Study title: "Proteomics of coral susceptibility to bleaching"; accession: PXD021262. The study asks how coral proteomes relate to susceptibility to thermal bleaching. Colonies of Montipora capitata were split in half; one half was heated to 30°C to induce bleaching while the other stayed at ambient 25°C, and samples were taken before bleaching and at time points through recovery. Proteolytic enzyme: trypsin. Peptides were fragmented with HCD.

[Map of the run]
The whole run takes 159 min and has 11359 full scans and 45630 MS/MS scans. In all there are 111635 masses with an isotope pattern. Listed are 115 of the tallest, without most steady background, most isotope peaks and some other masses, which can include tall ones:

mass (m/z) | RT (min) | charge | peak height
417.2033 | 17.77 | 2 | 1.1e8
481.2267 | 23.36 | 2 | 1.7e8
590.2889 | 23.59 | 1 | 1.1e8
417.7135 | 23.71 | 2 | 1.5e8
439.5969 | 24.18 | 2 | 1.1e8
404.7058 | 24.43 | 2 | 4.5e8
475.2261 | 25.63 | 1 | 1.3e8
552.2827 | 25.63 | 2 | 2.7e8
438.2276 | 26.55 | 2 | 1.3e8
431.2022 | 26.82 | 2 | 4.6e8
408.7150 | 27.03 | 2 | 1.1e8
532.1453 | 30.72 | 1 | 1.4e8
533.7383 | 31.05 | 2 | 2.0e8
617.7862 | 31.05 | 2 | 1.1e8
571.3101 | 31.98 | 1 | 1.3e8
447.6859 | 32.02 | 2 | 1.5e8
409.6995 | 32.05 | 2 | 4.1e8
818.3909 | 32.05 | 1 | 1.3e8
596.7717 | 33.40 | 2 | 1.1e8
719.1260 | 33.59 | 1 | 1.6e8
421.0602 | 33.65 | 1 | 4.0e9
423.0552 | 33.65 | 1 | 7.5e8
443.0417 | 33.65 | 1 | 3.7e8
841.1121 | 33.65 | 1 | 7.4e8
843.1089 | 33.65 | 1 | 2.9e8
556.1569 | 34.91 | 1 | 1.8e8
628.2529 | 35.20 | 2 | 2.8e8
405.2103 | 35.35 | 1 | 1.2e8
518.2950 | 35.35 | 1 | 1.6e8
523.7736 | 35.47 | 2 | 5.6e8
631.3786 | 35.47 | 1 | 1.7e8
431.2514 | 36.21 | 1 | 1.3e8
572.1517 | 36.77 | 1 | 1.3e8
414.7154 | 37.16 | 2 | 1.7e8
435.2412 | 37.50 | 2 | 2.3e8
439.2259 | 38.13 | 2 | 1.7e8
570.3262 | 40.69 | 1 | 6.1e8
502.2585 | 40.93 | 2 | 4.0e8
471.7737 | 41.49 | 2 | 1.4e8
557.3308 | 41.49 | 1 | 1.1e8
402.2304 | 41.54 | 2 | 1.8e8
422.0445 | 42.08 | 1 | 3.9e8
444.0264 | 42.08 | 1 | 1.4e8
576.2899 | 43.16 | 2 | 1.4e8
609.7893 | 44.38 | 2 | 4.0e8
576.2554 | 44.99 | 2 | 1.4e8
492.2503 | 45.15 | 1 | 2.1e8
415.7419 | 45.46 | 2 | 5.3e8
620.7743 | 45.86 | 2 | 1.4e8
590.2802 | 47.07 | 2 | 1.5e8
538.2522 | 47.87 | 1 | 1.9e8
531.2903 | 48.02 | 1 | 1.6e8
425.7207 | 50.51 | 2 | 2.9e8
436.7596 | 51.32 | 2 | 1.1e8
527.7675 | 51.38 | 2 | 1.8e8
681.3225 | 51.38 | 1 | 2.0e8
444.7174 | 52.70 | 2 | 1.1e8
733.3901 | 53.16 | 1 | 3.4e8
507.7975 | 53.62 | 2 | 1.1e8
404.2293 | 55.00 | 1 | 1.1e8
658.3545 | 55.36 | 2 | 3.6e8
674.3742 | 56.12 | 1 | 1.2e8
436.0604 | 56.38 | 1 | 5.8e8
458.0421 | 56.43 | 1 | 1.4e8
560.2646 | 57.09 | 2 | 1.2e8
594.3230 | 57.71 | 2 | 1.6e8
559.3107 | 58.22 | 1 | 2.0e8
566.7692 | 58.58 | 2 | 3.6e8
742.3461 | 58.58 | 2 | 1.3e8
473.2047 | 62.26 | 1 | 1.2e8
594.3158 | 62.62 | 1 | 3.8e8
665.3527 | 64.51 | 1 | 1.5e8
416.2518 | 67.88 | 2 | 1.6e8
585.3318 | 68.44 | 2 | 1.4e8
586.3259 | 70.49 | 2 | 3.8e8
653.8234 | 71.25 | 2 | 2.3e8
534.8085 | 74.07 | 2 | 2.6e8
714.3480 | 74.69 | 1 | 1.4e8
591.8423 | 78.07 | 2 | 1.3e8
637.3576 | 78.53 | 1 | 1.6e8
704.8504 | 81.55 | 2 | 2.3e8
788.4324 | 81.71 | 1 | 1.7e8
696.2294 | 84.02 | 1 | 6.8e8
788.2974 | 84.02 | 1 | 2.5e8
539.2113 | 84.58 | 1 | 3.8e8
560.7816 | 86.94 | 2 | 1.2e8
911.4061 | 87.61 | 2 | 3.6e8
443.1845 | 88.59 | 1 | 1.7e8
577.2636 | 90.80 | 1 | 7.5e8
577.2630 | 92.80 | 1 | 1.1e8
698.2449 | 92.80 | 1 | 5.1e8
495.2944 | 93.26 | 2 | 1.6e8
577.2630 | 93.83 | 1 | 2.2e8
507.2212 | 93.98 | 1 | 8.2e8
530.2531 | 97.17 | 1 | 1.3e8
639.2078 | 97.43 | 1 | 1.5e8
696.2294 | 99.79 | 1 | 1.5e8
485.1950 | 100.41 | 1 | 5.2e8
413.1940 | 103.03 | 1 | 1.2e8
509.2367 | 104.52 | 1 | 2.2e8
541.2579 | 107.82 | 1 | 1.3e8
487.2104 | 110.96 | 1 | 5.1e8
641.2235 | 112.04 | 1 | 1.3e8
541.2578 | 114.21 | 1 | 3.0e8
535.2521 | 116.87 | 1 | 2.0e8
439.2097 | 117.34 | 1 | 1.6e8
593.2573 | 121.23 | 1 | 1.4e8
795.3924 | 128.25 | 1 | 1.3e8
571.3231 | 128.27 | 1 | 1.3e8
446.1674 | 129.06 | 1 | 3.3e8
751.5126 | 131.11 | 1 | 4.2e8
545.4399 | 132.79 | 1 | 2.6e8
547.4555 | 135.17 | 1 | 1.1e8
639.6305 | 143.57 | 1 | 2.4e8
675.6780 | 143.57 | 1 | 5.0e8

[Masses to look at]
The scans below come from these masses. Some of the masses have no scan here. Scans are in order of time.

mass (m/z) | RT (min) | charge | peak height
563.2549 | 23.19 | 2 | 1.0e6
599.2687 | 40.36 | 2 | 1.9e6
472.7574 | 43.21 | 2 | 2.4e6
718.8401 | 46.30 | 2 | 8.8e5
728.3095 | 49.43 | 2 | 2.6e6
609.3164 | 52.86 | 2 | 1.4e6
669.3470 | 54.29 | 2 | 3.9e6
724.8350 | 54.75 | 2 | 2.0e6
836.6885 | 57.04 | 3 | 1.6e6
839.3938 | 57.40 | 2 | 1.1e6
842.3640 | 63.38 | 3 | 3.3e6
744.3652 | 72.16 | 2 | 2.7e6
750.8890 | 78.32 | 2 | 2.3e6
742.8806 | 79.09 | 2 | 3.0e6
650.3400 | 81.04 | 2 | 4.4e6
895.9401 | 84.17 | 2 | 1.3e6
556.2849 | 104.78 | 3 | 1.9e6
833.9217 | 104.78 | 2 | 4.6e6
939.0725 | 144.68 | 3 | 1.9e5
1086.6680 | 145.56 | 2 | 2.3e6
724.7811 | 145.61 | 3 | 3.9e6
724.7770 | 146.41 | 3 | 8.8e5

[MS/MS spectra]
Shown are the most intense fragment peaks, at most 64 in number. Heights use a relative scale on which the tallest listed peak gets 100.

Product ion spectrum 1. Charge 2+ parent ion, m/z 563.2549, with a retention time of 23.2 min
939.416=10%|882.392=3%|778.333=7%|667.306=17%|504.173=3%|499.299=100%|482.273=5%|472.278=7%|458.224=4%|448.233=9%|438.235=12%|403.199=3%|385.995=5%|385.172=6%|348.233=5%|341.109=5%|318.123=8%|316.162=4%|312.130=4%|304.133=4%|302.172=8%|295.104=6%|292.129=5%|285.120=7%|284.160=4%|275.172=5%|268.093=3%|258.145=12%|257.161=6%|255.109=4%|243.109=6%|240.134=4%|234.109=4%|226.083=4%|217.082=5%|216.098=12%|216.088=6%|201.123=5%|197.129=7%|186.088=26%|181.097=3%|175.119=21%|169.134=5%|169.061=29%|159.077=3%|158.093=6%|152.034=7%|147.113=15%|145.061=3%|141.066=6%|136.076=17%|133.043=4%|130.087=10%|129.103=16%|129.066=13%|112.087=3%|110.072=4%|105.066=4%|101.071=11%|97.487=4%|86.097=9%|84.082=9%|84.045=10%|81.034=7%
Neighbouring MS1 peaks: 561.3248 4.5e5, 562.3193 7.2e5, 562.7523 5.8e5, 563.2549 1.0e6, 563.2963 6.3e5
Ion assignments: 147.113 -> y1 +K; 275.172 -> y2 +Q; 438.235 -> y3 +Y; 667.306 -> y6 +GGD; 882.392 -> y8 +SQ; 939.416 -> y9 +G; 186.088 -> b2 +GQ; 243.109 -> b3 +G; 129.103 -> y1-H2O; 130.087 -> y1-NH3; 257.161 -> y2-H2O; 258.145 -> y2-NH3; 778.333 -> y7-NH3; 169.061 -> b2-NH3; 226.083 -> b3-NH3; 312.130 -> b4-H2O; 158.093 -> a2; 84.045 -> immonium Q-NH3; 84.082 -> immonium K-NH3; 101.071 -> immonium Q; 136.076 -> immonium Y
Peptide: GQGSQGGDYQK picked at isotope +1
Posterior probability: 99%

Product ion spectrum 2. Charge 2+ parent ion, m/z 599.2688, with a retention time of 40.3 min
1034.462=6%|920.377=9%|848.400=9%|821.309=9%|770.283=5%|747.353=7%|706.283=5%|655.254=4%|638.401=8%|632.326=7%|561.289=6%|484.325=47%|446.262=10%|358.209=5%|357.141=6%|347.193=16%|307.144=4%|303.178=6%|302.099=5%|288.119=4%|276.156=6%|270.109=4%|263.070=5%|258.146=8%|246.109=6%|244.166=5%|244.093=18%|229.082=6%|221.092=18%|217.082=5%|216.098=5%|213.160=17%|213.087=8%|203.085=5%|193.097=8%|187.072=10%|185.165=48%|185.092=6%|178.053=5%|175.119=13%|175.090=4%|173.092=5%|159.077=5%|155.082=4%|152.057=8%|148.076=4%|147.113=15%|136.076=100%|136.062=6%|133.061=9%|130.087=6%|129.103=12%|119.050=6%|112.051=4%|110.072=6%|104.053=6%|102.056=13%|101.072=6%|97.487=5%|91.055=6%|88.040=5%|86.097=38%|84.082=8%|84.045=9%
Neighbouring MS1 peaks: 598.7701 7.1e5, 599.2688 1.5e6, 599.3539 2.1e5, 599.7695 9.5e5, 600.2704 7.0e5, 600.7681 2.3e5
Ion assignments: 147.113 -> y1 +K; 276.156 -> y2 +E; 347.193 -> y3 +A; 446.262 -> y4 +V; 561.289 -> y5 +D; 632.326 -> y6 +A; 747.353 -> y7 +D; 848.400 -> y8 +T; 1034.462 -> y10 +GE; 221.092 -> b2 +YG; 129.103 -> y1-H2O; 130.087 -> y1-NH3; 258.146 -> y2-H2O; 193.097 -> a2; 270.109 -> int(GET-H2O); 288.119 -> int(GET); 302.099 -> int(DAD); 84.045 -> immonium E-H2O; 84.082 -> immonium K-NH3; 88.040 -> immonium D; 102.056 -> immonium E; 136.076 -> immonium Y
Peptide: YGETDADVAEK
Posterior probability: 99%

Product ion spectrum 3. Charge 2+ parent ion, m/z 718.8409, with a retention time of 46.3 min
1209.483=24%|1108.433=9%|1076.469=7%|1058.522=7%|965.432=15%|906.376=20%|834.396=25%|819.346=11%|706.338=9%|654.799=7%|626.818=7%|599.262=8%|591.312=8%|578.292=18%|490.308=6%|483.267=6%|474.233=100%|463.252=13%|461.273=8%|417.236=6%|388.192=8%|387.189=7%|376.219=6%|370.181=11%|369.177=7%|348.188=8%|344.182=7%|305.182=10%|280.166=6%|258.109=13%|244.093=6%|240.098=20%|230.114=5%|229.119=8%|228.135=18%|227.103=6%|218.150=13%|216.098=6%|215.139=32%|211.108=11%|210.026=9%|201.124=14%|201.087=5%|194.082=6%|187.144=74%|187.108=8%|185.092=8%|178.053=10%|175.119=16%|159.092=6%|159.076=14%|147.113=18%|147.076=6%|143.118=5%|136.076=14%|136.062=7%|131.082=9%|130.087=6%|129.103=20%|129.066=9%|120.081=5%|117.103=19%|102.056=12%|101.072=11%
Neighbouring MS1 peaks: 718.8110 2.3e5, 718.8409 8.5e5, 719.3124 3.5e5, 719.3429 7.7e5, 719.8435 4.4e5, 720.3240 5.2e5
Ion assignments: 147.113 -> y1 +K; 218.150 -> y2 +A; 305.182 -> y3 +S; 376.219 -> y4 +A; 463.252 -> y5 +S; 591.312 -> y6 +Q; 706.338 -> y7 +D; 834.396 -> y9 +GA; 965.432 -> y10 +M; 215.139 -> b2 +TL; 344.182 -> b3 +E; 129.103 -> y1-H2O; 130.087 -> y1-NH3; 201.124 -> y2-NH3; 1076.469 -> y11-NH3; 187.144 -> a2; 230.114 -> int(ASA); 244.093 -> int(GAD); 101.072 -> immonium Q; 102.056 -> immonium E
Peptide: TLEQMGADQSASAK
Posterior probability: 99%

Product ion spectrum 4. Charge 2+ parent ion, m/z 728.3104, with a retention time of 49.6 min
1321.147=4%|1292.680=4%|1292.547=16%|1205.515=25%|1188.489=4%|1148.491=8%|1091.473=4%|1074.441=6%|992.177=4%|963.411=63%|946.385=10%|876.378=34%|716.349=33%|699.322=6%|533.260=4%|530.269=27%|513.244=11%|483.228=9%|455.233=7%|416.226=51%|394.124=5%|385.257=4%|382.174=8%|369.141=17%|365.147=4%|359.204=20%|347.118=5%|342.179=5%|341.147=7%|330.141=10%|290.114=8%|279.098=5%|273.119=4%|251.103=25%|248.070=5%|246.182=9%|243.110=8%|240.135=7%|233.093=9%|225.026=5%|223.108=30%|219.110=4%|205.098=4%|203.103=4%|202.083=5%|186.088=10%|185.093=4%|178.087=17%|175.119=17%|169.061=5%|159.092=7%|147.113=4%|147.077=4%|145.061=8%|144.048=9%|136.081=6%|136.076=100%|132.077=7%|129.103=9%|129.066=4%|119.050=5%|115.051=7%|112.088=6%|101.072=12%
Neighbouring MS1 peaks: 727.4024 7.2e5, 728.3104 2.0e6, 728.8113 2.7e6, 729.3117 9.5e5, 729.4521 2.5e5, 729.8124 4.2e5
Ion assignments: 175.119 -> y1 +R; 359.204 -> y3 +PS; 416.226 -> y4 +G; 530.269 -> y5 +N; 716.349 -> y6 +W; 876.378 -> y7 +C(+57.02); 963.411 -> y8 +S; 1091.473 -> y9 +Q; 1148.491 -> y10 +G; 1205.515 -> y11 +G; 1292.547 -> y12 +S; 251.103 -> b2 +YS; 365.147 -> b4 +GG; 342.179 -> y3-NH3; 513.244 -> y5-NH3; 699.322 -> y6-NH3; 946.385 -> y8-NH3; 1074.441 -> y9-NH3; 1188.489 -> y11-NH3; 233.093 -> b2-H2O; 290.114 -> b3-H2O; 223.108 -> a2; 115.051 -> int(GG); 145.061 -> int(SG); 185.093 -> int(PS); 186.088 -> int(GQ); 202.083 -> int(SGG); 243.110 -> int(GGQ); 248.070 -> int(SC(+57.02)); 273.119 -> int(GQS); 330.141 -> int(SGGQ); 347.118 -> int(C(+57.02)W); 101.072 -> immonium Q; 112.088 -> immonium R-NH3; 136.076 -> immonium Y; 159.092 -> immonium W
Peptide: YSGGQSC(+57.02)WNGPSR
Posterior probability: 99%

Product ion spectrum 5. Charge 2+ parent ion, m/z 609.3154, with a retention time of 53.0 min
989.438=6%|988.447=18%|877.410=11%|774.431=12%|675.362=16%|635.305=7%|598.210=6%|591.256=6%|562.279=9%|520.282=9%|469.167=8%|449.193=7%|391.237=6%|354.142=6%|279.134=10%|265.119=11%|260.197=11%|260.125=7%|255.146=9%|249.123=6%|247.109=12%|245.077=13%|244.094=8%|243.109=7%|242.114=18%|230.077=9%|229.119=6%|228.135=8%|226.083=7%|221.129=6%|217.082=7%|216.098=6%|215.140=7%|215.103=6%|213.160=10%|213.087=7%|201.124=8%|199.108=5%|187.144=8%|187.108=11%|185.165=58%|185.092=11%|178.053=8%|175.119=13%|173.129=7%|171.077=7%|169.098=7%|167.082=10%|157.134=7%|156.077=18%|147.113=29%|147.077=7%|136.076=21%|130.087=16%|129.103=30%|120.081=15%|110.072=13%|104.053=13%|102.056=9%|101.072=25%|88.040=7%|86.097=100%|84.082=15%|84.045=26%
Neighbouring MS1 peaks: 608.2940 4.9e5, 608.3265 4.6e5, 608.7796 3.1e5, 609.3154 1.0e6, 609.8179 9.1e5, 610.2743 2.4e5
Ion assignments: 147.113 -> y1 +K; 260.197 -> y2 +I; 391.237 -> y3 +M; 520.282 -> y4 +E; 635.305 -> y5 +D; 877.410 -> y7 +NQ; 213.160 -> b2 +LV; 129.103 -> y1-H2O; 130.087 -> y1-NH3; 988.447 -> y8-NH3; 185.165 -> a2; 84.045 -> immonium E-H2O; 84.082 -> immonium K-NH3; 86.097 -> immonium L/I; 88.040 -> immonium D; 101.072 -> immonium Q; 102.056 -> immonium E; 104.053 -> immonium M
Peptide: LVQNQDEMIK
Posterior probability: 50%
Lower-ranked matches: LVQNQDEMLK 50%
The I/L forms fit the peaks equally well.

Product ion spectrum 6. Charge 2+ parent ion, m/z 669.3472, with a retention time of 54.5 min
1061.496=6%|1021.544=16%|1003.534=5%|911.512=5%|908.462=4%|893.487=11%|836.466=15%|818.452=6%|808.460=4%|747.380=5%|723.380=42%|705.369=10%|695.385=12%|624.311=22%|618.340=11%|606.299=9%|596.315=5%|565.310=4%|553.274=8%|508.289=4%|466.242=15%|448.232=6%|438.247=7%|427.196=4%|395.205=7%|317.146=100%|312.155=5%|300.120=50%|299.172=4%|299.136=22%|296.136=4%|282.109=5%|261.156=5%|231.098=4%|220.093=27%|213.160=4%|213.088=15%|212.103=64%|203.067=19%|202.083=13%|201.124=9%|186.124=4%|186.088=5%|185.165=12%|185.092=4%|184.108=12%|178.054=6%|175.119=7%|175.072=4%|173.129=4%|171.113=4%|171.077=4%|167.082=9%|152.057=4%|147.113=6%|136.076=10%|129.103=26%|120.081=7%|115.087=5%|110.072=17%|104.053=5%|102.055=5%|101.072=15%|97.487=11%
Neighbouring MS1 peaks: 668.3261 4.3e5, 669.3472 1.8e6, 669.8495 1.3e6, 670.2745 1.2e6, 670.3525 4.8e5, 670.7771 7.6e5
Ion assignments: 220.093 -> y2 +NS; 317.146 -> y3 +P; 466.242 -> b5; 553.274 -> b6 +S; 624.311 -> b7 +A; 723.380 -> b8 +V; 836.466 -> b9 +L; 893.487 -> b10 +G; 1021.544 -> b11 +Q; 202.083 -> y2-H2O; 203.067 -> y2-NH3; 299.136 -> y3-H2O; 300.120 -> y3-NH3; 427.196 -> y4-H2O; 448.232 -> b5-H2O; 606.299 -> b7-H2O; 705.369 -> b8-H2O; 818.452 -> b9-H2O; 1003.534 -> b11-H2O; 438.247 -> a5; 596.315 -> a7; 695.385 -> a8; 171.113 -> int(GL); 184.108 -> int(PN-CO); 185.165 -> int(VL-CO); 186.088 -> int(GQ); 212.103 -> int(PN); 213.160 -> int(VL); 296.136 -> int(HSA); 299.172 -> int(LGQ); 395.205 -> int(GLHS); 101.072 -> immonium Q; 110.072 -> immonium H
Peptide: GTGLHSAVLGQPNS
Posterior probability: 99%

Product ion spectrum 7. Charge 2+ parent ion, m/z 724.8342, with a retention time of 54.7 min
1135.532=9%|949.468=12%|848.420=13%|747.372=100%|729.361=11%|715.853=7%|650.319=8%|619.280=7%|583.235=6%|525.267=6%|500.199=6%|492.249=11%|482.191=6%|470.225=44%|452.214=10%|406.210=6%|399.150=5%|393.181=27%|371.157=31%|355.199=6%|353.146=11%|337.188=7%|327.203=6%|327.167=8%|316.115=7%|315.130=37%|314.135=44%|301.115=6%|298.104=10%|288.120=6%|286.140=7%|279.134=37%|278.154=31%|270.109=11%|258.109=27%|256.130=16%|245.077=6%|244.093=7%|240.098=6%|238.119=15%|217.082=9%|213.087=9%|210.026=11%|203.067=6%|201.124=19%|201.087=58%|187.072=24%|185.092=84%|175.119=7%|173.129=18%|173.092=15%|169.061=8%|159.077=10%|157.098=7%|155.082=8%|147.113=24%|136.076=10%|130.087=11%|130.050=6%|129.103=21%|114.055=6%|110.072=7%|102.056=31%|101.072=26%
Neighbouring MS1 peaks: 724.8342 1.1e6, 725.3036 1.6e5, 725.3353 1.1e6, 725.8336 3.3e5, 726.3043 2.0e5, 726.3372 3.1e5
Ion assignments: 147.113 -> y1 +K; 278.154 -> y2 +M; 393.181 -> y3 +D; 492.249 -> y4 +V; 650.319 -> y6 +GT; 747.372 -> y7 +P; 848.420 -> y8 +T; 949.468 -> y9 +T; 1135.532 -> y11 +GE; 114.055 -> b1 +(+42.01)-A; 185.092 -> b2 +A; 314.135 -> b3 +E; 371.157 -> b4 +G; 500.199 -> b5 +E; 129.103 -> y1-H2O; 130.087 -> y1-NH3; 729.361 -> y7-H2O; 353.146 -> b4-H2O; 482.191 -> b5-H2O; 583.235 -> b6-H2O; 157.098 -> a2; 286.140 -> a3; 155.082 -> int(PG); 159.077 -> int(GT); 169.061 -> int(EG-H2O); 173.092 -> int(AE-CO); 173.129 -> int(TV-CO); 187.072 -> int(EG); 201.087 -> int(AE); 201.124 -> int(TV); 238.119 -> int(TPG-H2O); 240.098 -> int(AEG-H2O); 256.130 -> int(TPG); 258.109 -> int(AEG); 270.109 -> int(GET-H2O); 288.120 -> int(GET); 298.104 -> int(EGE-H2O); 316.115 -> int(EGE); 355.199 -> int(PGTV); 470.225 -> int(PGTVD); 102.056 -> immonium E
Peptide: (+42.01)-AAEGETTPGTVDMK
Posterior probability: 99%

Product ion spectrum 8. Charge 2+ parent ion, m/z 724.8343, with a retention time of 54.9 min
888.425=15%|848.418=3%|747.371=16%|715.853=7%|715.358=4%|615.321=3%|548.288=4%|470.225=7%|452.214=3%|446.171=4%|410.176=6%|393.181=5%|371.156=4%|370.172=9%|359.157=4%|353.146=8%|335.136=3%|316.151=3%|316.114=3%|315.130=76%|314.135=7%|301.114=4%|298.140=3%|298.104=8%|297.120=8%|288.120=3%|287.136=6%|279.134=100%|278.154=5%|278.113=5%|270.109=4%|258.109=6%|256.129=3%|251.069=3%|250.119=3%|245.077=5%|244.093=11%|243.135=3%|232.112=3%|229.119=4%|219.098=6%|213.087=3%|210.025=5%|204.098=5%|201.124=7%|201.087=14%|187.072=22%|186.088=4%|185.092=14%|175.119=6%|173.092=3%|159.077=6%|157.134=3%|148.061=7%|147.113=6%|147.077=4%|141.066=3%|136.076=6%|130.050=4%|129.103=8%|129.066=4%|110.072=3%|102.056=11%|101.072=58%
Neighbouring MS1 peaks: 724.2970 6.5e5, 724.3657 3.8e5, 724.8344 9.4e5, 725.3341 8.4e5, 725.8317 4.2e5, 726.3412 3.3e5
Same precursor as scan 7 and at about the same time. Recurring here: scan 7's b2, b3, b4, y1, y2, y3, y7 and y8.
Ion assignments: 147.113 -> y1 +K; 278.154 -> y2 +M; 393.181 -> y3 +D; 747.371 -> y7; 848.418 -> y8 +T; 185.092 -> b2 +(+42.01)-AA; 314.135 -> b3 +E; 371.156 -> b4 +G; 129.103 -> y1-H2O; 353.146 -> b4-H2O; 102.056 -> immonium E
Peptide: (+42.01)-AAEGETTPGTVDMK
Posterior probability: 90%

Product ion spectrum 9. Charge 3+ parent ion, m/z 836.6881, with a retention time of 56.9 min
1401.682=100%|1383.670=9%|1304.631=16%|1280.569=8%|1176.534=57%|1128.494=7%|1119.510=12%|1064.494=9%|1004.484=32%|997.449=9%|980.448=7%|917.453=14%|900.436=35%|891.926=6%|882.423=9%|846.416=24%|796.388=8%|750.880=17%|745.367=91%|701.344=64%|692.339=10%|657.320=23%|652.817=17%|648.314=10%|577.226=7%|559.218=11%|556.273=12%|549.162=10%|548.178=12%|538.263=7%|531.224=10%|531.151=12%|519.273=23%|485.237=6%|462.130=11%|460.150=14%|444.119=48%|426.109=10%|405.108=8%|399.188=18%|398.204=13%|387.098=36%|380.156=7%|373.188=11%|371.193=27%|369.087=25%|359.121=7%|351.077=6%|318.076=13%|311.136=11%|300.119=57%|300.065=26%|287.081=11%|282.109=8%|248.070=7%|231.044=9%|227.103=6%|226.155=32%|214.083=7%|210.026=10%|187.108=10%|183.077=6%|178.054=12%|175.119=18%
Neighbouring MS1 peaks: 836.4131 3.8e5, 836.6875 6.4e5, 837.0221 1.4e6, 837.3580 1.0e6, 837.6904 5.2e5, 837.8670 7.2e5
Ion assignments: 175.119 -> y1 +R; 519.273 -> y4 +C(+57.02)AL; 648.314 -> y5 +E; 745.367 -> y6 +P; 373.188 -> y6(2+); 846.416 -> y7 +T; 917.453 -> y8 +A; 1004.484 -> y9 +S; 1119.510 -> y10 +D; 1176.534 -> y11 +G; 1304.631 -> y12 +K; 652.817 -> y12(2+); 1401.682 -> y13 +P; 701.344 -> y13(2+); 750.880 -> y14(2+) +V; 900.436 -> y17(2+) +PSD; 980.448 -> y18(2+) +C(+57.02); 231.044 -> b2 +C(+39.99)S; 318.076 -> b3 +S; 405.108 -> b4 +S; 462.130 -> b5 +G; 549.162 -> b6 +S; 1383.670 -> y13-H2O; 692.339 -> y13-H2O(2+); 891.926 -> y17-NH3(2+); 300.065 -> b3-H2O; 387.098 -> b4-H2O; 444.119 -> b5-H2O; 531.151 -> b6-H2O; 226.155 -> int(PK); 227.103 -> int(PE); 248.070 -> int(SC(+57.02)); 282.109 -> int(PSD-H2O); 300.119 -> int(PSD); 398.204 -> int(PKGD); 399.188 -> int(PSDV); 460.150 -> int(C(+57.02)PSD); 485.237 -> int(PKGDS); 556.273 -> int(PKGDSA)
Peptide: C(+39.99)SSSGSC(+57.02)PSDVPKGDSATPEC(+57.02)ALR
Posterior probability: 75%
Lower-ranked matches: another sequence or form 25%

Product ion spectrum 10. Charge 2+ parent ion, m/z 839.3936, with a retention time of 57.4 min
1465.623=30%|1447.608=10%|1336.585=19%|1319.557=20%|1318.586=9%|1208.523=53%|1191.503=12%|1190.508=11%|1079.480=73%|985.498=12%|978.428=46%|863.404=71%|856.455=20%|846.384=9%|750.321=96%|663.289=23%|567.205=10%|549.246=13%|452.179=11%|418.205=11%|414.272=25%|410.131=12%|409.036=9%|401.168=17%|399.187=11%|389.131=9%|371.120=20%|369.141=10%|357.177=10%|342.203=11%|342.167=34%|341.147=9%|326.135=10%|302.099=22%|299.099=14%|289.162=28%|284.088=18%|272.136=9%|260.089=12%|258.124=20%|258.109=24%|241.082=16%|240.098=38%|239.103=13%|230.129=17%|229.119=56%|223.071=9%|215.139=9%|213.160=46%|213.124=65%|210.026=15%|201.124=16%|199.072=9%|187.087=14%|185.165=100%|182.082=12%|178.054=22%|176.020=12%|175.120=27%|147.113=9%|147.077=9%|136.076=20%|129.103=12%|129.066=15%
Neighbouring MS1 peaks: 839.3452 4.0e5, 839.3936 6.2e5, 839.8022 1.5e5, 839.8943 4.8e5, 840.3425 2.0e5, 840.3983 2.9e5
Ion assignments: 175.120 -> y1 +R; 289.162 -> y2 +N; 418.205 -> y3 +E; 549.246 -> y4 +M; 663.289 -> y5 +N; 750.321 -> y6 +S; 863.404 -> y7 +I; 978.428 -> y8 +D; 1079.480 -> y9 +T; 1208.523 -> y10 +E; 1336.585 -> y11 +Q; 1465.623 -> y12 +E; 213.160 -> b2 +IV; 342.203 -> b3 +E; 272.136 -> y2-NH3; 846.384 -> y7-NH3; 1190.508 -> y10-H2O; 1191.503 -> y10-NH3; 1319.557 -> y11-NH3; 1447.608 -> y12-H2O; 185.165 -> a2; 201.124 -> int(IS); 229.119 -> int(VE); 240.098 -> int(EQ-H2O); 258.109 -> int(EQ); 357.177 -> int(VEQ)
Peptide: IVEQETDISNMENR
Posterior probability: 99%

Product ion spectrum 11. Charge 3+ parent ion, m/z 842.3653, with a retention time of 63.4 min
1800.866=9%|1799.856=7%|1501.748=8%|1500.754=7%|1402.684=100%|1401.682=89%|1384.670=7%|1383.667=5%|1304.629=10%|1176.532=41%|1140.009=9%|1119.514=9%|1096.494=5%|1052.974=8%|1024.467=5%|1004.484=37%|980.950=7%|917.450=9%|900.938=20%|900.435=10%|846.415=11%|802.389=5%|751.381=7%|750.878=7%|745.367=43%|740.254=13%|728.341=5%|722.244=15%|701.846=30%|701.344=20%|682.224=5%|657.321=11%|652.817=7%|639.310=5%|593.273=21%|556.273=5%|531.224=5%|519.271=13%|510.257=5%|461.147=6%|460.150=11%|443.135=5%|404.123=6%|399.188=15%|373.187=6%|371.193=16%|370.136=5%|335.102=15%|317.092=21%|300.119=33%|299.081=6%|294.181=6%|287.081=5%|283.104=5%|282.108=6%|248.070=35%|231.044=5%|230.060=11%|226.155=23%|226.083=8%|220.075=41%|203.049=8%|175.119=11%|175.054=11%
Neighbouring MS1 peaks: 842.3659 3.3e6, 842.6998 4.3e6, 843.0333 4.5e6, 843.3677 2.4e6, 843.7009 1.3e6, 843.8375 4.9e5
Ion assignments: 175.119 -> y1 +R; 519.271 -> y4 +C(+57.02)AL; 745.367 -> y6 +PE; 373.187 -> y6(2+); 846.415 -> y7 +T; 917.450 -> y8 +A; 1004.484 -> y9 +S; 1119.514 -> y10 +D; 1176.532 -> y11 +G; 1304.629 -> y12 +K; 652.817 -> y12(2+); 1401.682 -> y13 +P; 701.344 -> y13(2+); 1500.754 -> y14 +V; 750.878 -> y14(2+); 1799.856 -> y17 +PSD; 900.435 -> y17(2+); 248.070 -> b2 +C(+57.02)S; 335.102 -> b3 +S; 728.341 -> y6-NH3; 1383.667 -> y13-H2O; 230.060 -> b2-H2O; 317.092 -> b3-H2O; 404.123 -> b4-H2O; 461.147 -> b5-H2O; 220.075 -> a2; 226.155 -> int(PK); 282.108 -> int(PSD-H2O); 300.119 -> int(PSD); 399.188 -> int(PSDV); 460.150 -> int(C(+57.02)PSD); 556.273 -> int(PKGDSA); 701.846 -> y13(2+) 13C; 751.381 -> y14(2+) 13C; 900.938 -> y17(2+) 13C; 1384.670 -> y13-H2O 13C; 1402.684 -> y13 13C; 1501.748 -> y14 13C; 1800.866 -> y17 13C
Peptide: C(+57.02)SSSGSC(+57.02)PSDVPKGDSATPEC(+57.02)ALR
Posterior probability: 99%

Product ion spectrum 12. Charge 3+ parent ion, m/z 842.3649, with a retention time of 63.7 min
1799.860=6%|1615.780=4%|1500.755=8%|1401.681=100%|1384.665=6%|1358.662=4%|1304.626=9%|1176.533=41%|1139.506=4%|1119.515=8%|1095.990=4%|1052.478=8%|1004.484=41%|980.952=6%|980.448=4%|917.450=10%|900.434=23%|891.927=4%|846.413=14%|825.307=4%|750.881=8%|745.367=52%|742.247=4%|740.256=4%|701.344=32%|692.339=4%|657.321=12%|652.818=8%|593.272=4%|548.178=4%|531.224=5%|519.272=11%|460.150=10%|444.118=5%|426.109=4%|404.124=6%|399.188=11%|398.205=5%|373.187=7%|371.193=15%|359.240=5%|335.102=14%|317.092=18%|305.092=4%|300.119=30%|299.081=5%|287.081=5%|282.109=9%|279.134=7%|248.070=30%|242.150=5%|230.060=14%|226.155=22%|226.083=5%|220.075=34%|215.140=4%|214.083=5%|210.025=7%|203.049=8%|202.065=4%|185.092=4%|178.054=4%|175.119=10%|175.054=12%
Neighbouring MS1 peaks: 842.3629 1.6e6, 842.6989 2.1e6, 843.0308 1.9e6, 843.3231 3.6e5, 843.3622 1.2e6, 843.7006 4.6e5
The same precursor as scan 11 and at about the same time. Recurring here: that scan's y12, y12(2+), y13, y13(2+), y14, y14(2+), y17 and y17(2+).
Ion assignments: 175.119 -> y1 +R; 359.240 -> y3 +AL; 519.272 -> y4 +C(+57.02); 745.367 -> y6 +PE; 373.187 -> y6(2+); 846.413 -> y7 +T; 917.450 -> y8 +A; 1004.484 -> y9 +S; 1119.515 -> y10 +D; 1176.533 -> y11 +G; 1304.626 -> y12 +K; 652.818 -> y12(2+); 1401.681 -> y13 +P; 701.344 -> y13(2+); 1500.755 -> y14 +V; 750.881 -> y14(2+); 1615.780 -> y15 +D; 1799.860 -> y17 +PS; 900.434 -> y17(2+); 980.448 -> y18(2+) +C(+57.02); 1052.478 -> y20(2+) +GS; 1095.990 -> y21(2+) +S; 1139.506 -> y22(2+) +S; 248.070 -> b2 +C(+57.02)S; 335.102 -> b3 +S; 1384.665 -> y13-NH3; 692.339 -> y13-H2O(2+); 891.927 -> y17-NH3(2+); 230.060 -> b2-H2O; 317.092 -> b3-H2O; 404.124 -> b4-H2O; 548.178 -> b6-H2O; 220.075 -> a2; 185.092 -> int(PS); 226.155 -> int(PK); 282.109 -> int(PSD-H2O); 287.081 -> int(GSC(+57.02)-H2O); 300.119 -> int(PSD); 305.092 -> int(GSC(+57.02)); 398.205 -> int(PKGD); 399.188 -> int(PSDV); 460.150 -> int(C(+57.02)PSD); 980.952 -> y18(2+) 13C
Peptide: C(+57.02)SSSGSC(+57.02)PSDVPKGDSATPEC(+57.02)ALR
Posterior probability: 99%

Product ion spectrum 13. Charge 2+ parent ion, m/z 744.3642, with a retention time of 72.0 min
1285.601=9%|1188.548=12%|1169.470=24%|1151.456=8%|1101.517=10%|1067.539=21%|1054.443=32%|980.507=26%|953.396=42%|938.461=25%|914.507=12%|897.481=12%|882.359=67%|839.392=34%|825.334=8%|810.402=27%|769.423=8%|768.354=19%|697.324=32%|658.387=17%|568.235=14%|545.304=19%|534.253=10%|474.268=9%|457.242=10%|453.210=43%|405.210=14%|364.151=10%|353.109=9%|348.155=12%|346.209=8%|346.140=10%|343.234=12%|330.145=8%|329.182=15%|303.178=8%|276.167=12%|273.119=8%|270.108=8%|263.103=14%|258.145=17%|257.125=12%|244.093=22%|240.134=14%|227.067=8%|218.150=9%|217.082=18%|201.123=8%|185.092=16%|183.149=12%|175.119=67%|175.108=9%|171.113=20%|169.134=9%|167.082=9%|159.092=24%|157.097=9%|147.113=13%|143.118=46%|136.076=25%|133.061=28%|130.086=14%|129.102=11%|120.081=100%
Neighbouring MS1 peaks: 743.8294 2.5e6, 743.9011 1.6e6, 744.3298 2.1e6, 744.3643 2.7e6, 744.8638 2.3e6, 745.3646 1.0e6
Ion assignments: 147.113 -> y1 +K; 218.150 -> y2 +A; 346.209 -> y3 +Q; 474.268 -> y4 +Q; 545.304 -> y5 +A; 658.387 -> y6 +L; 914.507 -> y8 +QQ; 244.093 -> b2 +DQ; 129.102 -> y1-H2O; 130.086 -> y1-NH3; 201.123 -> y2-NH3; 329.182 -> y3-NH3; 457.242 -> y4-NH3; 769.423 -> y7-NH3; 897.481 -> y8-NH3; 227.067 -> b2-NH3; 159.092 -> immonium W
Peptide: DQSGWQQLAQQAK
Posterior probability: 90%

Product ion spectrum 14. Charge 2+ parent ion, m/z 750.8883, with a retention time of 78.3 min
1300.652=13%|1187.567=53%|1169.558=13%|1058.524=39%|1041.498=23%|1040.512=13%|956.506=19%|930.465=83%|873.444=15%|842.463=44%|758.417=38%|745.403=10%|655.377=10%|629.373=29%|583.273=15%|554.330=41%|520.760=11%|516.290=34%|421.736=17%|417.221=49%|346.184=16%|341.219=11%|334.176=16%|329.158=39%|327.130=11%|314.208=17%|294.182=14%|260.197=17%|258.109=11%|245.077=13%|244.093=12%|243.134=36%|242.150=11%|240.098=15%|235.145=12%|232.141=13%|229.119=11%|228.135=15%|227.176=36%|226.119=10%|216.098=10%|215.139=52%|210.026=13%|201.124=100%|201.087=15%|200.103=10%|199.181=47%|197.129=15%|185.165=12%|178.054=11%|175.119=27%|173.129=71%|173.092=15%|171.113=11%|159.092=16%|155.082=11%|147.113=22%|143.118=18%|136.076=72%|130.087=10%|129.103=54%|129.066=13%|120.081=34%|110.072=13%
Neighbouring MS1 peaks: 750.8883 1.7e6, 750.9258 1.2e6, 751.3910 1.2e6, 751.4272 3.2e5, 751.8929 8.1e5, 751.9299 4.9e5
Ion assignments: 175.119 -> y1 +R; 232.141 -> y2 +G; 346.184 -> y3 +N; 417.221 -> y4 +A; 516.290 -> y5 +V; 629.373 -> y6 +L; 758.417 -> y7 +E; 873.444 -> y8 +D; 930.465 -> y9 +G; 1058.524 -> y10 +Q; 1187.567 -> y11 +E; 1300.652 -> y12 +I; 201.124 -> b2 +SL; 314.208 -> b3 +I; 329.158 -> y3-NH3; 1040.512 -> y10-H2O; 1041.498 -> y10-NH3; 520.760 -> y10-H2O(2+); 1169.558 -> y11-H2O; 173.129 -> a2; 143.118 -> int(VA-CO); 171.113 -> int(VA); 199.181 -> int(LI-CO); 215.139 -> int(IE-CO); 227.176 -> int(LI); 240.098 -> int(EQ-H2O); 243.134 -> int(IE); 245.077 -> int(DE); 258.109 -> int(EQ)
Peptide: SLIEQGDELVANGR
Posterior probability: 50%
Lower-ranked matches: SLIEQGDEIVANGR 50%
The I/L forms fit the peaks equally well.

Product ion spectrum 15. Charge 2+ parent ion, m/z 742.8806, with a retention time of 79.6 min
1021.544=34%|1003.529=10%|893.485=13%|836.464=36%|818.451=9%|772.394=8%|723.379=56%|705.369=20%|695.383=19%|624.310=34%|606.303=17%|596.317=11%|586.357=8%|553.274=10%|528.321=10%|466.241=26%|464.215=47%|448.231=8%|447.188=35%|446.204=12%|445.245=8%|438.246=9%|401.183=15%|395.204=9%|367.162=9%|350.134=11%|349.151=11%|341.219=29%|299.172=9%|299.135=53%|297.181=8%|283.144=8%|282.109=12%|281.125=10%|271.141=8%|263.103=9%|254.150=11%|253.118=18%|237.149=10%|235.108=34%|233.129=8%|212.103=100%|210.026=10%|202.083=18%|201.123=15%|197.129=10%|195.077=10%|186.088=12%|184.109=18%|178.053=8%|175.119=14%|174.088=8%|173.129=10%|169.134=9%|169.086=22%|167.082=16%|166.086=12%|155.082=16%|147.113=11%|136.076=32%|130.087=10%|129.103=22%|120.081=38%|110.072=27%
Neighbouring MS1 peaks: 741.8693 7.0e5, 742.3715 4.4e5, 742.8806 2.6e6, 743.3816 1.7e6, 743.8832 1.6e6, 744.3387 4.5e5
Against scan 6, the neutral mass is about 147.07 Da heavier. Shared peaks include that scan's b5, b6, b7, b8, b9, b10 and b11. Shifted by that mass: that scan's y2 to 367.162 (y3 here), y3 to 464.215 (y4 here).
Ion assignments: 166.086 -> y1 +F; 253.118 -> y2 +S; 367.162 -> y3 +N; 464.215 -> y4 +P; 466.241 -> b5; 553.274 -> b6 +S; 624.310 -> b7 +A; 723.379 -> b8 +V; 836.464 -> b9 +L; 893.485 -> b10 +G; 1021.544 -> b11 +Q; 235.108 -> y2-H2O; 349.151 -> y3-H2O; 350.134 -> y3-NH3; 446.204 -> y4-H2O; 447.188 -> y4-NH3; 448.231 -> b5-H2O; 606.303 -> b7-H2O; 705.369 -> b8-H2O; 818.451 -> b9-H2O; 1003.529 -> b11-H2O; 438.246 -> a5; 596.317 -> a7; 695.383 -> a8; 174.088 -> int(NS-CO); 184.109 -> int(PN-CO); 186.088 -> int(GQ); 202.083 -> int(NS); 212.103 -> int(PN); 281.125 -> int(PNS-H2O); 299.135 -> int(PNS); 299.172 -> int(LGQ); 341.219 -> int(AVLG); 395.204 -> int(GLHS); 110.072 -> immonium H; 120.081 -> immonium F
Peptide: GTGLHSAVLGQPNSF
Posterior probability: 99%

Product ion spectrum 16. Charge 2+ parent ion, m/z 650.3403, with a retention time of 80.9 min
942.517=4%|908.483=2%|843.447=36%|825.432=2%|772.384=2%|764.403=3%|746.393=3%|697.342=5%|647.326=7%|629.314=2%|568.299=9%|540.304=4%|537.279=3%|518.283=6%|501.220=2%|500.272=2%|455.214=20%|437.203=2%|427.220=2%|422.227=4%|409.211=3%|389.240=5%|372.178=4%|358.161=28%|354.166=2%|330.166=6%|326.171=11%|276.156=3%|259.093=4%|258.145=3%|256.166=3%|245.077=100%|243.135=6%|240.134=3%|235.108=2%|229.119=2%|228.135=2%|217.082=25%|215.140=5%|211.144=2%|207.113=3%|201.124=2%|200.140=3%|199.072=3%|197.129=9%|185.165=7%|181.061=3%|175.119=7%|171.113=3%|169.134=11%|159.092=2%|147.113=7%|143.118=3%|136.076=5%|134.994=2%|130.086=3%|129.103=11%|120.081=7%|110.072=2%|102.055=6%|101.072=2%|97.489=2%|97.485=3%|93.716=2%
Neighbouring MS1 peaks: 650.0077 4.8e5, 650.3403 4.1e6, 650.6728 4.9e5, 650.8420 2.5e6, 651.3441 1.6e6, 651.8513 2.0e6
Ion assignments: 147.113 -> y1 +K; 276.156 -> y2 +E; 389.240 -> y3 +L; 518.283 -> y4 +E; 647.326 -> y5 +E; 746.393 -> y6 +V; 843.447 -> y7 +P; 422.227 -> y7(2+); 942.517 -> y8 +V; 245.077 -> b2 +DE; 358.161 -> b3 +L; 129.103 -> y1-H2O; 130.086 -> y1-NH3; 258.145 -> y2-H2O; 500.272 -> y4-H2O; 629.314 -> y5-H2O; 825.432 -> y7-H2O; 217.082 -> a2; 330.166 -> a3; 169.134 -> int(VP-CO); 197.129 -> int(VP); 201.124 -> int(VE-CO); 215.140 -> int(EL-CO); 229.119 -> int(VE); 243.135 -> int(EL); 259.093 -> int(EE); 326.171 -> int(PVE); 354.166 -> int(EEL-H2O); 372.178 -> int(EEL); 455.214 -> int(PVEE); 501.220 -> int(EELE); 568.299 -> int(PVEEL); 697.342 -> int(PVEELE); 102.055 -> immonium E
Peptide: DELVPVEELEK
Posterior probability: 99%

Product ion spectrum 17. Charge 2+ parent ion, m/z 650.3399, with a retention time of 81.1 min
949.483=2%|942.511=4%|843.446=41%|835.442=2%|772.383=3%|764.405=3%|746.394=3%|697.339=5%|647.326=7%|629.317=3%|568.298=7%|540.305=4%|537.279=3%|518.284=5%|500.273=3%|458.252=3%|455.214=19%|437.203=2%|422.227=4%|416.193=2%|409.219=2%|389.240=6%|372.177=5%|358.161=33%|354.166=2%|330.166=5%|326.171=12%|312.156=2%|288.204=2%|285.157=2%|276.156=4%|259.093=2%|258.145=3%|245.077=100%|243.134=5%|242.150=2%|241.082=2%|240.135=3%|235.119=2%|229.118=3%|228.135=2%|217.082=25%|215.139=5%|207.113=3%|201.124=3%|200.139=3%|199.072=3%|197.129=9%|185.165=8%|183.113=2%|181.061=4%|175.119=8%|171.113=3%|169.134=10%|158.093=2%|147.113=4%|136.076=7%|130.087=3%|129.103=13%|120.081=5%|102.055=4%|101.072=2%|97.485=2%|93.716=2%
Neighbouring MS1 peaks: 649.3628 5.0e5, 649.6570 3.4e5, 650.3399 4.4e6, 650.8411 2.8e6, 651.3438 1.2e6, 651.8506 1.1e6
The same precursor as scan 16 and at about the same time. Shared peaks include scan 16's y2, y3, y4, y5, y6, y7, y7(2+) and y8.
Ion assignments: 147.113 -> y1 +K; 276.156 -> y2 +E; 389.240 -> y3 +L; 518.284 -> y4 +E; 647.326 -> y5 +E; 746.394 -> y6 +V; 843.446 -> y7 +P; 422.227 -> y7(2+); 942.511 -> y8 +V; 245.077 -> b2 +DE; 358.161 -> b3 +L; 129.103 -> y1-H2O; 130.087 -> y1-NH3; 258.145 -> y2-H2O; 500.273 -> y4-H2O; 629.317 -> y5-H2O; 217.082 -> a2; 330.166 -> a3; 169.134 -> int(VP-CO); 197.129 -> int(VP); 201.124 -> int(VE-CO); 215.139 -> int(EL-CO); 229.118 -> int(VE); 241.082 -> int(EE-H2O); 243.134 -> int(EL); 259.093 -> int(EE); 326.171 -> int(PVE); 354.166 -> int(EEL-H2O); 372.177 -> int(EEL); 455.214 -> int(PVEE); 568.298 -> int(PVEEL); 697.339 -> int(PVEELE); 102.055 -> immonium E
Peptide: DELVPVEELEK
Posterior probability: 99%

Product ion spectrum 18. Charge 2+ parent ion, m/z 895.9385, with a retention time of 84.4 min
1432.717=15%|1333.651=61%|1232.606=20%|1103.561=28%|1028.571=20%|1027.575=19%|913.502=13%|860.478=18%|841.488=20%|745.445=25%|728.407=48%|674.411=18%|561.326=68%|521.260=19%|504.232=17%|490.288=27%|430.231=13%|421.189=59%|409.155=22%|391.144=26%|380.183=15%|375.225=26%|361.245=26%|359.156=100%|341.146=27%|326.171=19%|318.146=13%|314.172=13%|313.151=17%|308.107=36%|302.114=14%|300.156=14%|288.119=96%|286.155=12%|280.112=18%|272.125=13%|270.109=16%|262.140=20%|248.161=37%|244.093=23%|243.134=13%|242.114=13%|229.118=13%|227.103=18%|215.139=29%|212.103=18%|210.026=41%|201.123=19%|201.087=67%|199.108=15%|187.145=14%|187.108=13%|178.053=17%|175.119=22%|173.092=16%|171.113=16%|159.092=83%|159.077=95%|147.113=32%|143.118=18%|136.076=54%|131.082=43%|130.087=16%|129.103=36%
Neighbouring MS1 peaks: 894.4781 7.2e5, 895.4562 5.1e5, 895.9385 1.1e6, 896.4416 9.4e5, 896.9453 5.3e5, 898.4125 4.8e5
Ion assignments: 147.113 -> y1 +K; 248.161 -> y2 +T; 361.245 -> y3 +L; 490.288 -> y4 +E; 561.326 -> y5 +A; 674.411 -> y6 +I; 745.445 -> y7 +A; 860.478 -> y8 +D; 1103.561 -> y10 +NE; 1232.606 -> y11 +E; 1333.651 -> y12 +T; 1432.717 -> y13 +V; 159.077 -> b2 +SA; 288.119 -> b3 +E; 359.156 -> b4 +A; 129.103 -> y1-H2O; 130.087 -> y1-NH3; 270.109 -> b3-H2O; 341.146 -> b4-H2O; 131.082 -> a2; 143.118 -> int(AV-CO); 171.113 -> int(AV); 173.092 -> int(AE-CO); 187.145 -> int(LT-CO); 201.087 -> int(AE); 201.123 -> int(VT); 215.139 -> int(LT); 243.134 -> int(EL); 244.093 -> int(EN); 272.125 -> int(AEA); 300.156 -> int(EAV); 314.172 -> int(IAE)
Peptide: SAEAVTENEDAIAELTK
Posterior probability: 60%
Lower-ranked matches: SAEVATENEDAIAELTK 10%; another sequence or form 30%
Two adjacent residues could be the other way round.

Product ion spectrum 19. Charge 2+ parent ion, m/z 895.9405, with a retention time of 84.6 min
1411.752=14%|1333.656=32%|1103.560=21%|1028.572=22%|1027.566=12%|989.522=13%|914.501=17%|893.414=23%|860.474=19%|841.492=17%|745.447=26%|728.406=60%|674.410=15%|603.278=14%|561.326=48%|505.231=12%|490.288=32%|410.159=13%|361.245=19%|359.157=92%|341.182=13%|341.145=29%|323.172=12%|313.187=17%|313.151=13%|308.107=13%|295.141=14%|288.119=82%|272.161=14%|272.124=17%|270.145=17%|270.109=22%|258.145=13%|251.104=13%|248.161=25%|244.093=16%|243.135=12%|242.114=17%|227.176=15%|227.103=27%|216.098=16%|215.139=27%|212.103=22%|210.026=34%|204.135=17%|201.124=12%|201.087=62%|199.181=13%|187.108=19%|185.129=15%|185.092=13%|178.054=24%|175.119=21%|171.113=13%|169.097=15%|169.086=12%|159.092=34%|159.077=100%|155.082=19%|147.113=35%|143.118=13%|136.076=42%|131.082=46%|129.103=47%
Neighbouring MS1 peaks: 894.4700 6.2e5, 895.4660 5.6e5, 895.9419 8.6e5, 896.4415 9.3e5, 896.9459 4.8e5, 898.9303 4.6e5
Ion assignments: 147.113 -> y1 +K; 248.161 -> y2 +T; 361.245 -> y3 +L; 490.288 -> y4 +E; 561.326 -> y5 +A; 674.410 -> y6 +I; 745.447 -> y7 +A; 860.474 -> y8 +D; 989.522 -> y9 +E; 1103.560 -> y10 +N; 1333.656 -> y12 +TE; 159.077 -> b2 +SA; 288.119 -> b3 +E; 129.103 -> y1-H2O; 270.109 -> b3-H2O; 131.082 -> a2; 272.161 -> int(VAT)
Peptide: SAEVATENEDAIAELTK
Posterior probability: 80%
Lower-ranked matches: SAEAVTENEDAIAELTK 20%
Two adjacent residues could be the other way round.

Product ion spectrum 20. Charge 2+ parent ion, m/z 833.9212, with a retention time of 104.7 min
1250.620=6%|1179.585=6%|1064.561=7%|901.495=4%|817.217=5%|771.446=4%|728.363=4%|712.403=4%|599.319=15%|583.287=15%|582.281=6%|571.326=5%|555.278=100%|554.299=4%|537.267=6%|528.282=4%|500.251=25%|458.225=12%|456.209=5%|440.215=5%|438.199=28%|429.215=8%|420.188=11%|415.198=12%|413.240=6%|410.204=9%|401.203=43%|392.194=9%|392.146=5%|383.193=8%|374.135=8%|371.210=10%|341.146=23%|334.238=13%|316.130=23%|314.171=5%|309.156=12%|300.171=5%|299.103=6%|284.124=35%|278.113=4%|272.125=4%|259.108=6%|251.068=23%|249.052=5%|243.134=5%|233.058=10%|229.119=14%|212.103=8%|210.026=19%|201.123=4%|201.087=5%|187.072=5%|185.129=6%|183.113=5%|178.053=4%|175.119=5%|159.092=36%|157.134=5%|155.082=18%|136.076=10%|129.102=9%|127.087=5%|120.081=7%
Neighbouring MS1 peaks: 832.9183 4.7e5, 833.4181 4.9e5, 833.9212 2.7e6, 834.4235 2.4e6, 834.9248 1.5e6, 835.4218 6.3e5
Ion assignments: 401.203 -> y4; 458.225 -> y5 +G; 555.278 -> y6 +P; 185.129 -> b2 +AL; 371.210 -> b3 +W; 500.251 -> b4 +E; 599.319 -> b5 +V; 712.403 -> b6 +I; 229.119 -> y2-H2O; 383.193 -> y4-H2O; 440.215 -> y5-H2O; 537.267 -> y6-H2O; 157.134 -> a2; 571.326 -> a5; 212.103 -> int(GPG); 272.125 -> int(EAA); 284.124 -> int(EPG); 309.156 -> int(PGPG); 314.171 -> int(IEA); 341.146 -> int(GPGE); 413.240 -> int(VIEA); 415.198 -> int(WEV); 429.215 -> int(LWE); 438.199 -> int(PGPGE); 528.282 -> int(LWEV); 159.092 -> immonium W
Peptide: ALWEVIEAAEPGPGEV
Posterior probability: 99%

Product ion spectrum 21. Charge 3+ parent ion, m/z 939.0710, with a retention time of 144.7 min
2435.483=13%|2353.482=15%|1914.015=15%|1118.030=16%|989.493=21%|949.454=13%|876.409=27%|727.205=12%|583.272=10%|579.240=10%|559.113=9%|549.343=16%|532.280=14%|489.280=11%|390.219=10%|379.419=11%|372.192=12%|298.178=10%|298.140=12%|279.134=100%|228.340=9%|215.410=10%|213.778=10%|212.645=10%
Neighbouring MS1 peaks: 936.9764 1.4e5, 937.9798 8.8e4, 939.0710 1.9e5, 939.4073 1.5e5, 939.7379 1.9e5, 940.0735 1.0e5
Ion assignments: 279.134 -> y2 +PY; 298.178 -> b3 +TPV; 532.280 -> b5 +FS; 876.409 -> b8 +TQD; 989.493 -> b9 +I
Peptide: TPVFSTQDIVSC(+57.02)SEYSQGC(+57.02)EGGFPY
Posterior probability: 60%
Lower-ranked matches: another sequence or form 40%

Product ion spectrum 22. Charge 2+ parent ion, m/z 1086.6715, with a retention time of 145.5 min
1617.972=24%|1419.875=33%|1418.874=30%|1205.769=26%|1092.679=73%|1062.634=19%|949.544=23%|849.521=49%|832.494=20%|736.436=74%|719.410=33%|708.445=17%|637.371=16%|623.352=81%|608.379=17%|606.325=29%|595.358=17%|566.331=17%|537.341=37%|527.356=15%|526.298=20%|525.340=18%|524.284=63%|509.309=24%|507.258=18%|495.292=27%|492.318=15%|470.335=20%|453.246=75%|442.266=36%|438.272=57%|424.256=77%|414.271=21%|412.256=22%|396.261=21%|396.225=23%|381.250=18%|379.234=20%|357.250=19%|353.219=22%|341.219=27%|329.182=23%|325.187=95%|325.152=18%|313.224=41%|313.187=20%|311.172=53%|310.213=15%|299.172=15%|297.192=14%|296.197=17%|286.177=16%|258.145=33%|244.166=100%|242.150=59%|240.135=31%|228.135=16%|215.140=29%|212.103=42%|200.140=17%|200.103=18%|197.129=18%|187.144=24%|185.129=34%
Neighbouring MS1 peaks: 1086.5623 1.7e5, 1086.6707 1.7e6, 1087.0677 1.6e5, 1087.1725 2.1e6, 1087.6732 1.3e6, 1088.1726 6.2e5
Ion assignments: 244.166 -> y2 +PK; 357.250 -> y3 +L; 470.335 -> y4 +L; 1092.679 -> y10; 1205.769 -> y11 +L; 1418.874 -> y14 +GGV; 1617.972 -> y16 +AQ; 185.129 -> b2 +LA; 242.150 -> b3 +G; 341.219 -> b4 +V; 442.266 -> b5 +T; 424.256 -> b5-H2O; 537.341 -> b6-H2O; 608.379 -> b7-H2O; 736.436 -> b8-H2O; 949.544 -> b11-H2O; 1062.634 -> b12-H2O; 313.224 -> a4; 414.271 -> a5; 228.135 -> int(AGV); 240.135 -> int(GVT-H2O); 258.145 -> int(GVT); 286.177 -> int(TIA); 299.172 -> int(QAV); 310.213 -> int(VLP); 313.187 -> int(IAQ); 325.187 -> int(LPN); 329.182 -> int(AGVT); 412.256 -> int(IQAV); 438.272 -> int(LPNI); 453.246 -> int(PNIQ); 524.284 -> int(PNIQA); 623.352 -> int(PNIQAV); 1419.875 -> y14 13C
Peptide: LAGVTIAQGGVLPNIQAVLLPK
Posterior probability: 90%

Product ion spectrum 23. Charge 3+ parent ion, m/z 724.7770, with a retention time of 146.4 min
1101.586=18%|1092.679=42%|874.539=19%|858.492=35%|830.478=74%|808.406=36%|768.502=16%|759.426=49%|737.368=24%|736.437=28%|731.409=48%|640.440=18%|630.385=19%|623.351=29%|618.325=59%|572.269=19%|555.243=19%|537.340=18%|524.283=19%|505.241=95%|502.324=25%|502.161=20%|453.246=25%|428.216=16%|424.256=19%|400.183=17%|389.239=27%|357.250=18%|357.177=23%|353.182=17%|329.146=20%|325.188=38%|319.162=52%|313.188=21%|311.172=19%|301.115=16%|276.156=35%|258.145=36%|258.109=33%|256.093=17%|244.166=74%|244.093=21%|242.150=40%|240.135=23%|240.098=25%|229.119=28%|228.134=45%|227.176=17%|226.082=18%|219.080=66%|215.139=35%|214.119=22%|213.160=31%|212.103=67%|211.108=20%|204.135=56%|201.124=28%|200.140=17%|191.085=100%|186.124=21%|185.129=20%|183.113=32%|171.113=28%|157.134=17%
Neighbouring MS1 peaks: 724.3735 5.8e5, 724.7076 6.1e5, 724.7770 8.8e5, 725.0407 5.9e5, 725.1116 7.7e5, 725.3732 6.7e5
Same neutral mass as scan 22, in a different charge state. Recurring here: scan 22's b2, b3, y2, y3 and y10.
Ion assignments: 244.166 -> y2 +PK; 357.250 -> y3 +L; 640.440 -> y6 +AVL; 768.502 -> y7 +Q; 1092.679 -> y10 +PNI; 185.129 -> b2 +LA; 242.150 -> b3 +G; 424.256 -> b5-H2O; 537.340 -> b6-H2O; 736.437 -> b8-H2O; 157.134 -> a2
Peptide: LAGVTIAQGGVLPNIQAVLLPK
Posterior probability: 90%

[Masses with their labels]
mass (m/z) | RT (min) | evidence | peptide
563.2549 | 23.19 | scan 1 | GQGSQGGDYQK picked at isotope +1
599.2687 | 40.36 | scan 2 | YGETDADVAEK
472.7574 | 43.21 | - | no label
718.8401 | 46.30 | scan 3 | TLEQMGADQSASAK
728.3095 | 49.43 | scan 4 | YSGGQSC(+57.02)WNGPSR
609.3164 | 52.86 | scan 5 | LVQNQDEMIK (I or L uncertain)
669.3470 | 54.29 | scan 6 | GTGLHSAVLGQPNS
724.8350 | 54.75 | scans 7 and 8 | (+42.01)-AAEGETTPGTVDMK
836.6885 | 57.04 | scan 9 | C(+39.99)SSSGSC(+57.02)PSDVPKGDSATPEC(+57.02)ALR (uncertain)
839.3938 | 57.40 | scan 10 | IVEQETDISNMENR
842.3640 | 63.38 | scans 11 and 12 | C(+57.02)SSSGSC(+57.02)PSDVPKGDSATPEC(+57.02)ALR
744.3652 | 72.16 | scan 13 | DQSGWQQLAQQAK
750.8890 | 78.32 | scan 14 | SLIEQGDELVANGR (I or L uncertain)
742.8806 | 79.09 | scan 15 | GTGLHSAVLGQPNSF
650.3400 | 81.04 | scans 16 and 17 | DELVPVEELEK
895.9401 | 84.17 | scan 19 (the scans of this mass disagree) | SAEVATENEDAIAELTK (uncertain)
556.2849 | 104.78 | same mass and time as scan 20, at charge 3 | ALWEVIEAAEPGPGEV
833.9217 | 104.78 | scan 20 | ALWEVIEAAEPGPGEV
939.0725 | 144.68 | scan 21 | TPVFSTQDIVSC(+57.02)SEYSQGC(+57.02)EGGFPY (uncertain)
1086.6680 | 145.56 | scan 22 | LAGVTIAQGGVLPNIQAVLLPK
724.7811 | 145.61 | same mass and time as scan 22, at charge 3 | LAGVTIAQGGVLPNIQAVLLPK
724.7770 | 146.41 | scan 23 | LAGVTIAQGGVLPNIQAVLLPK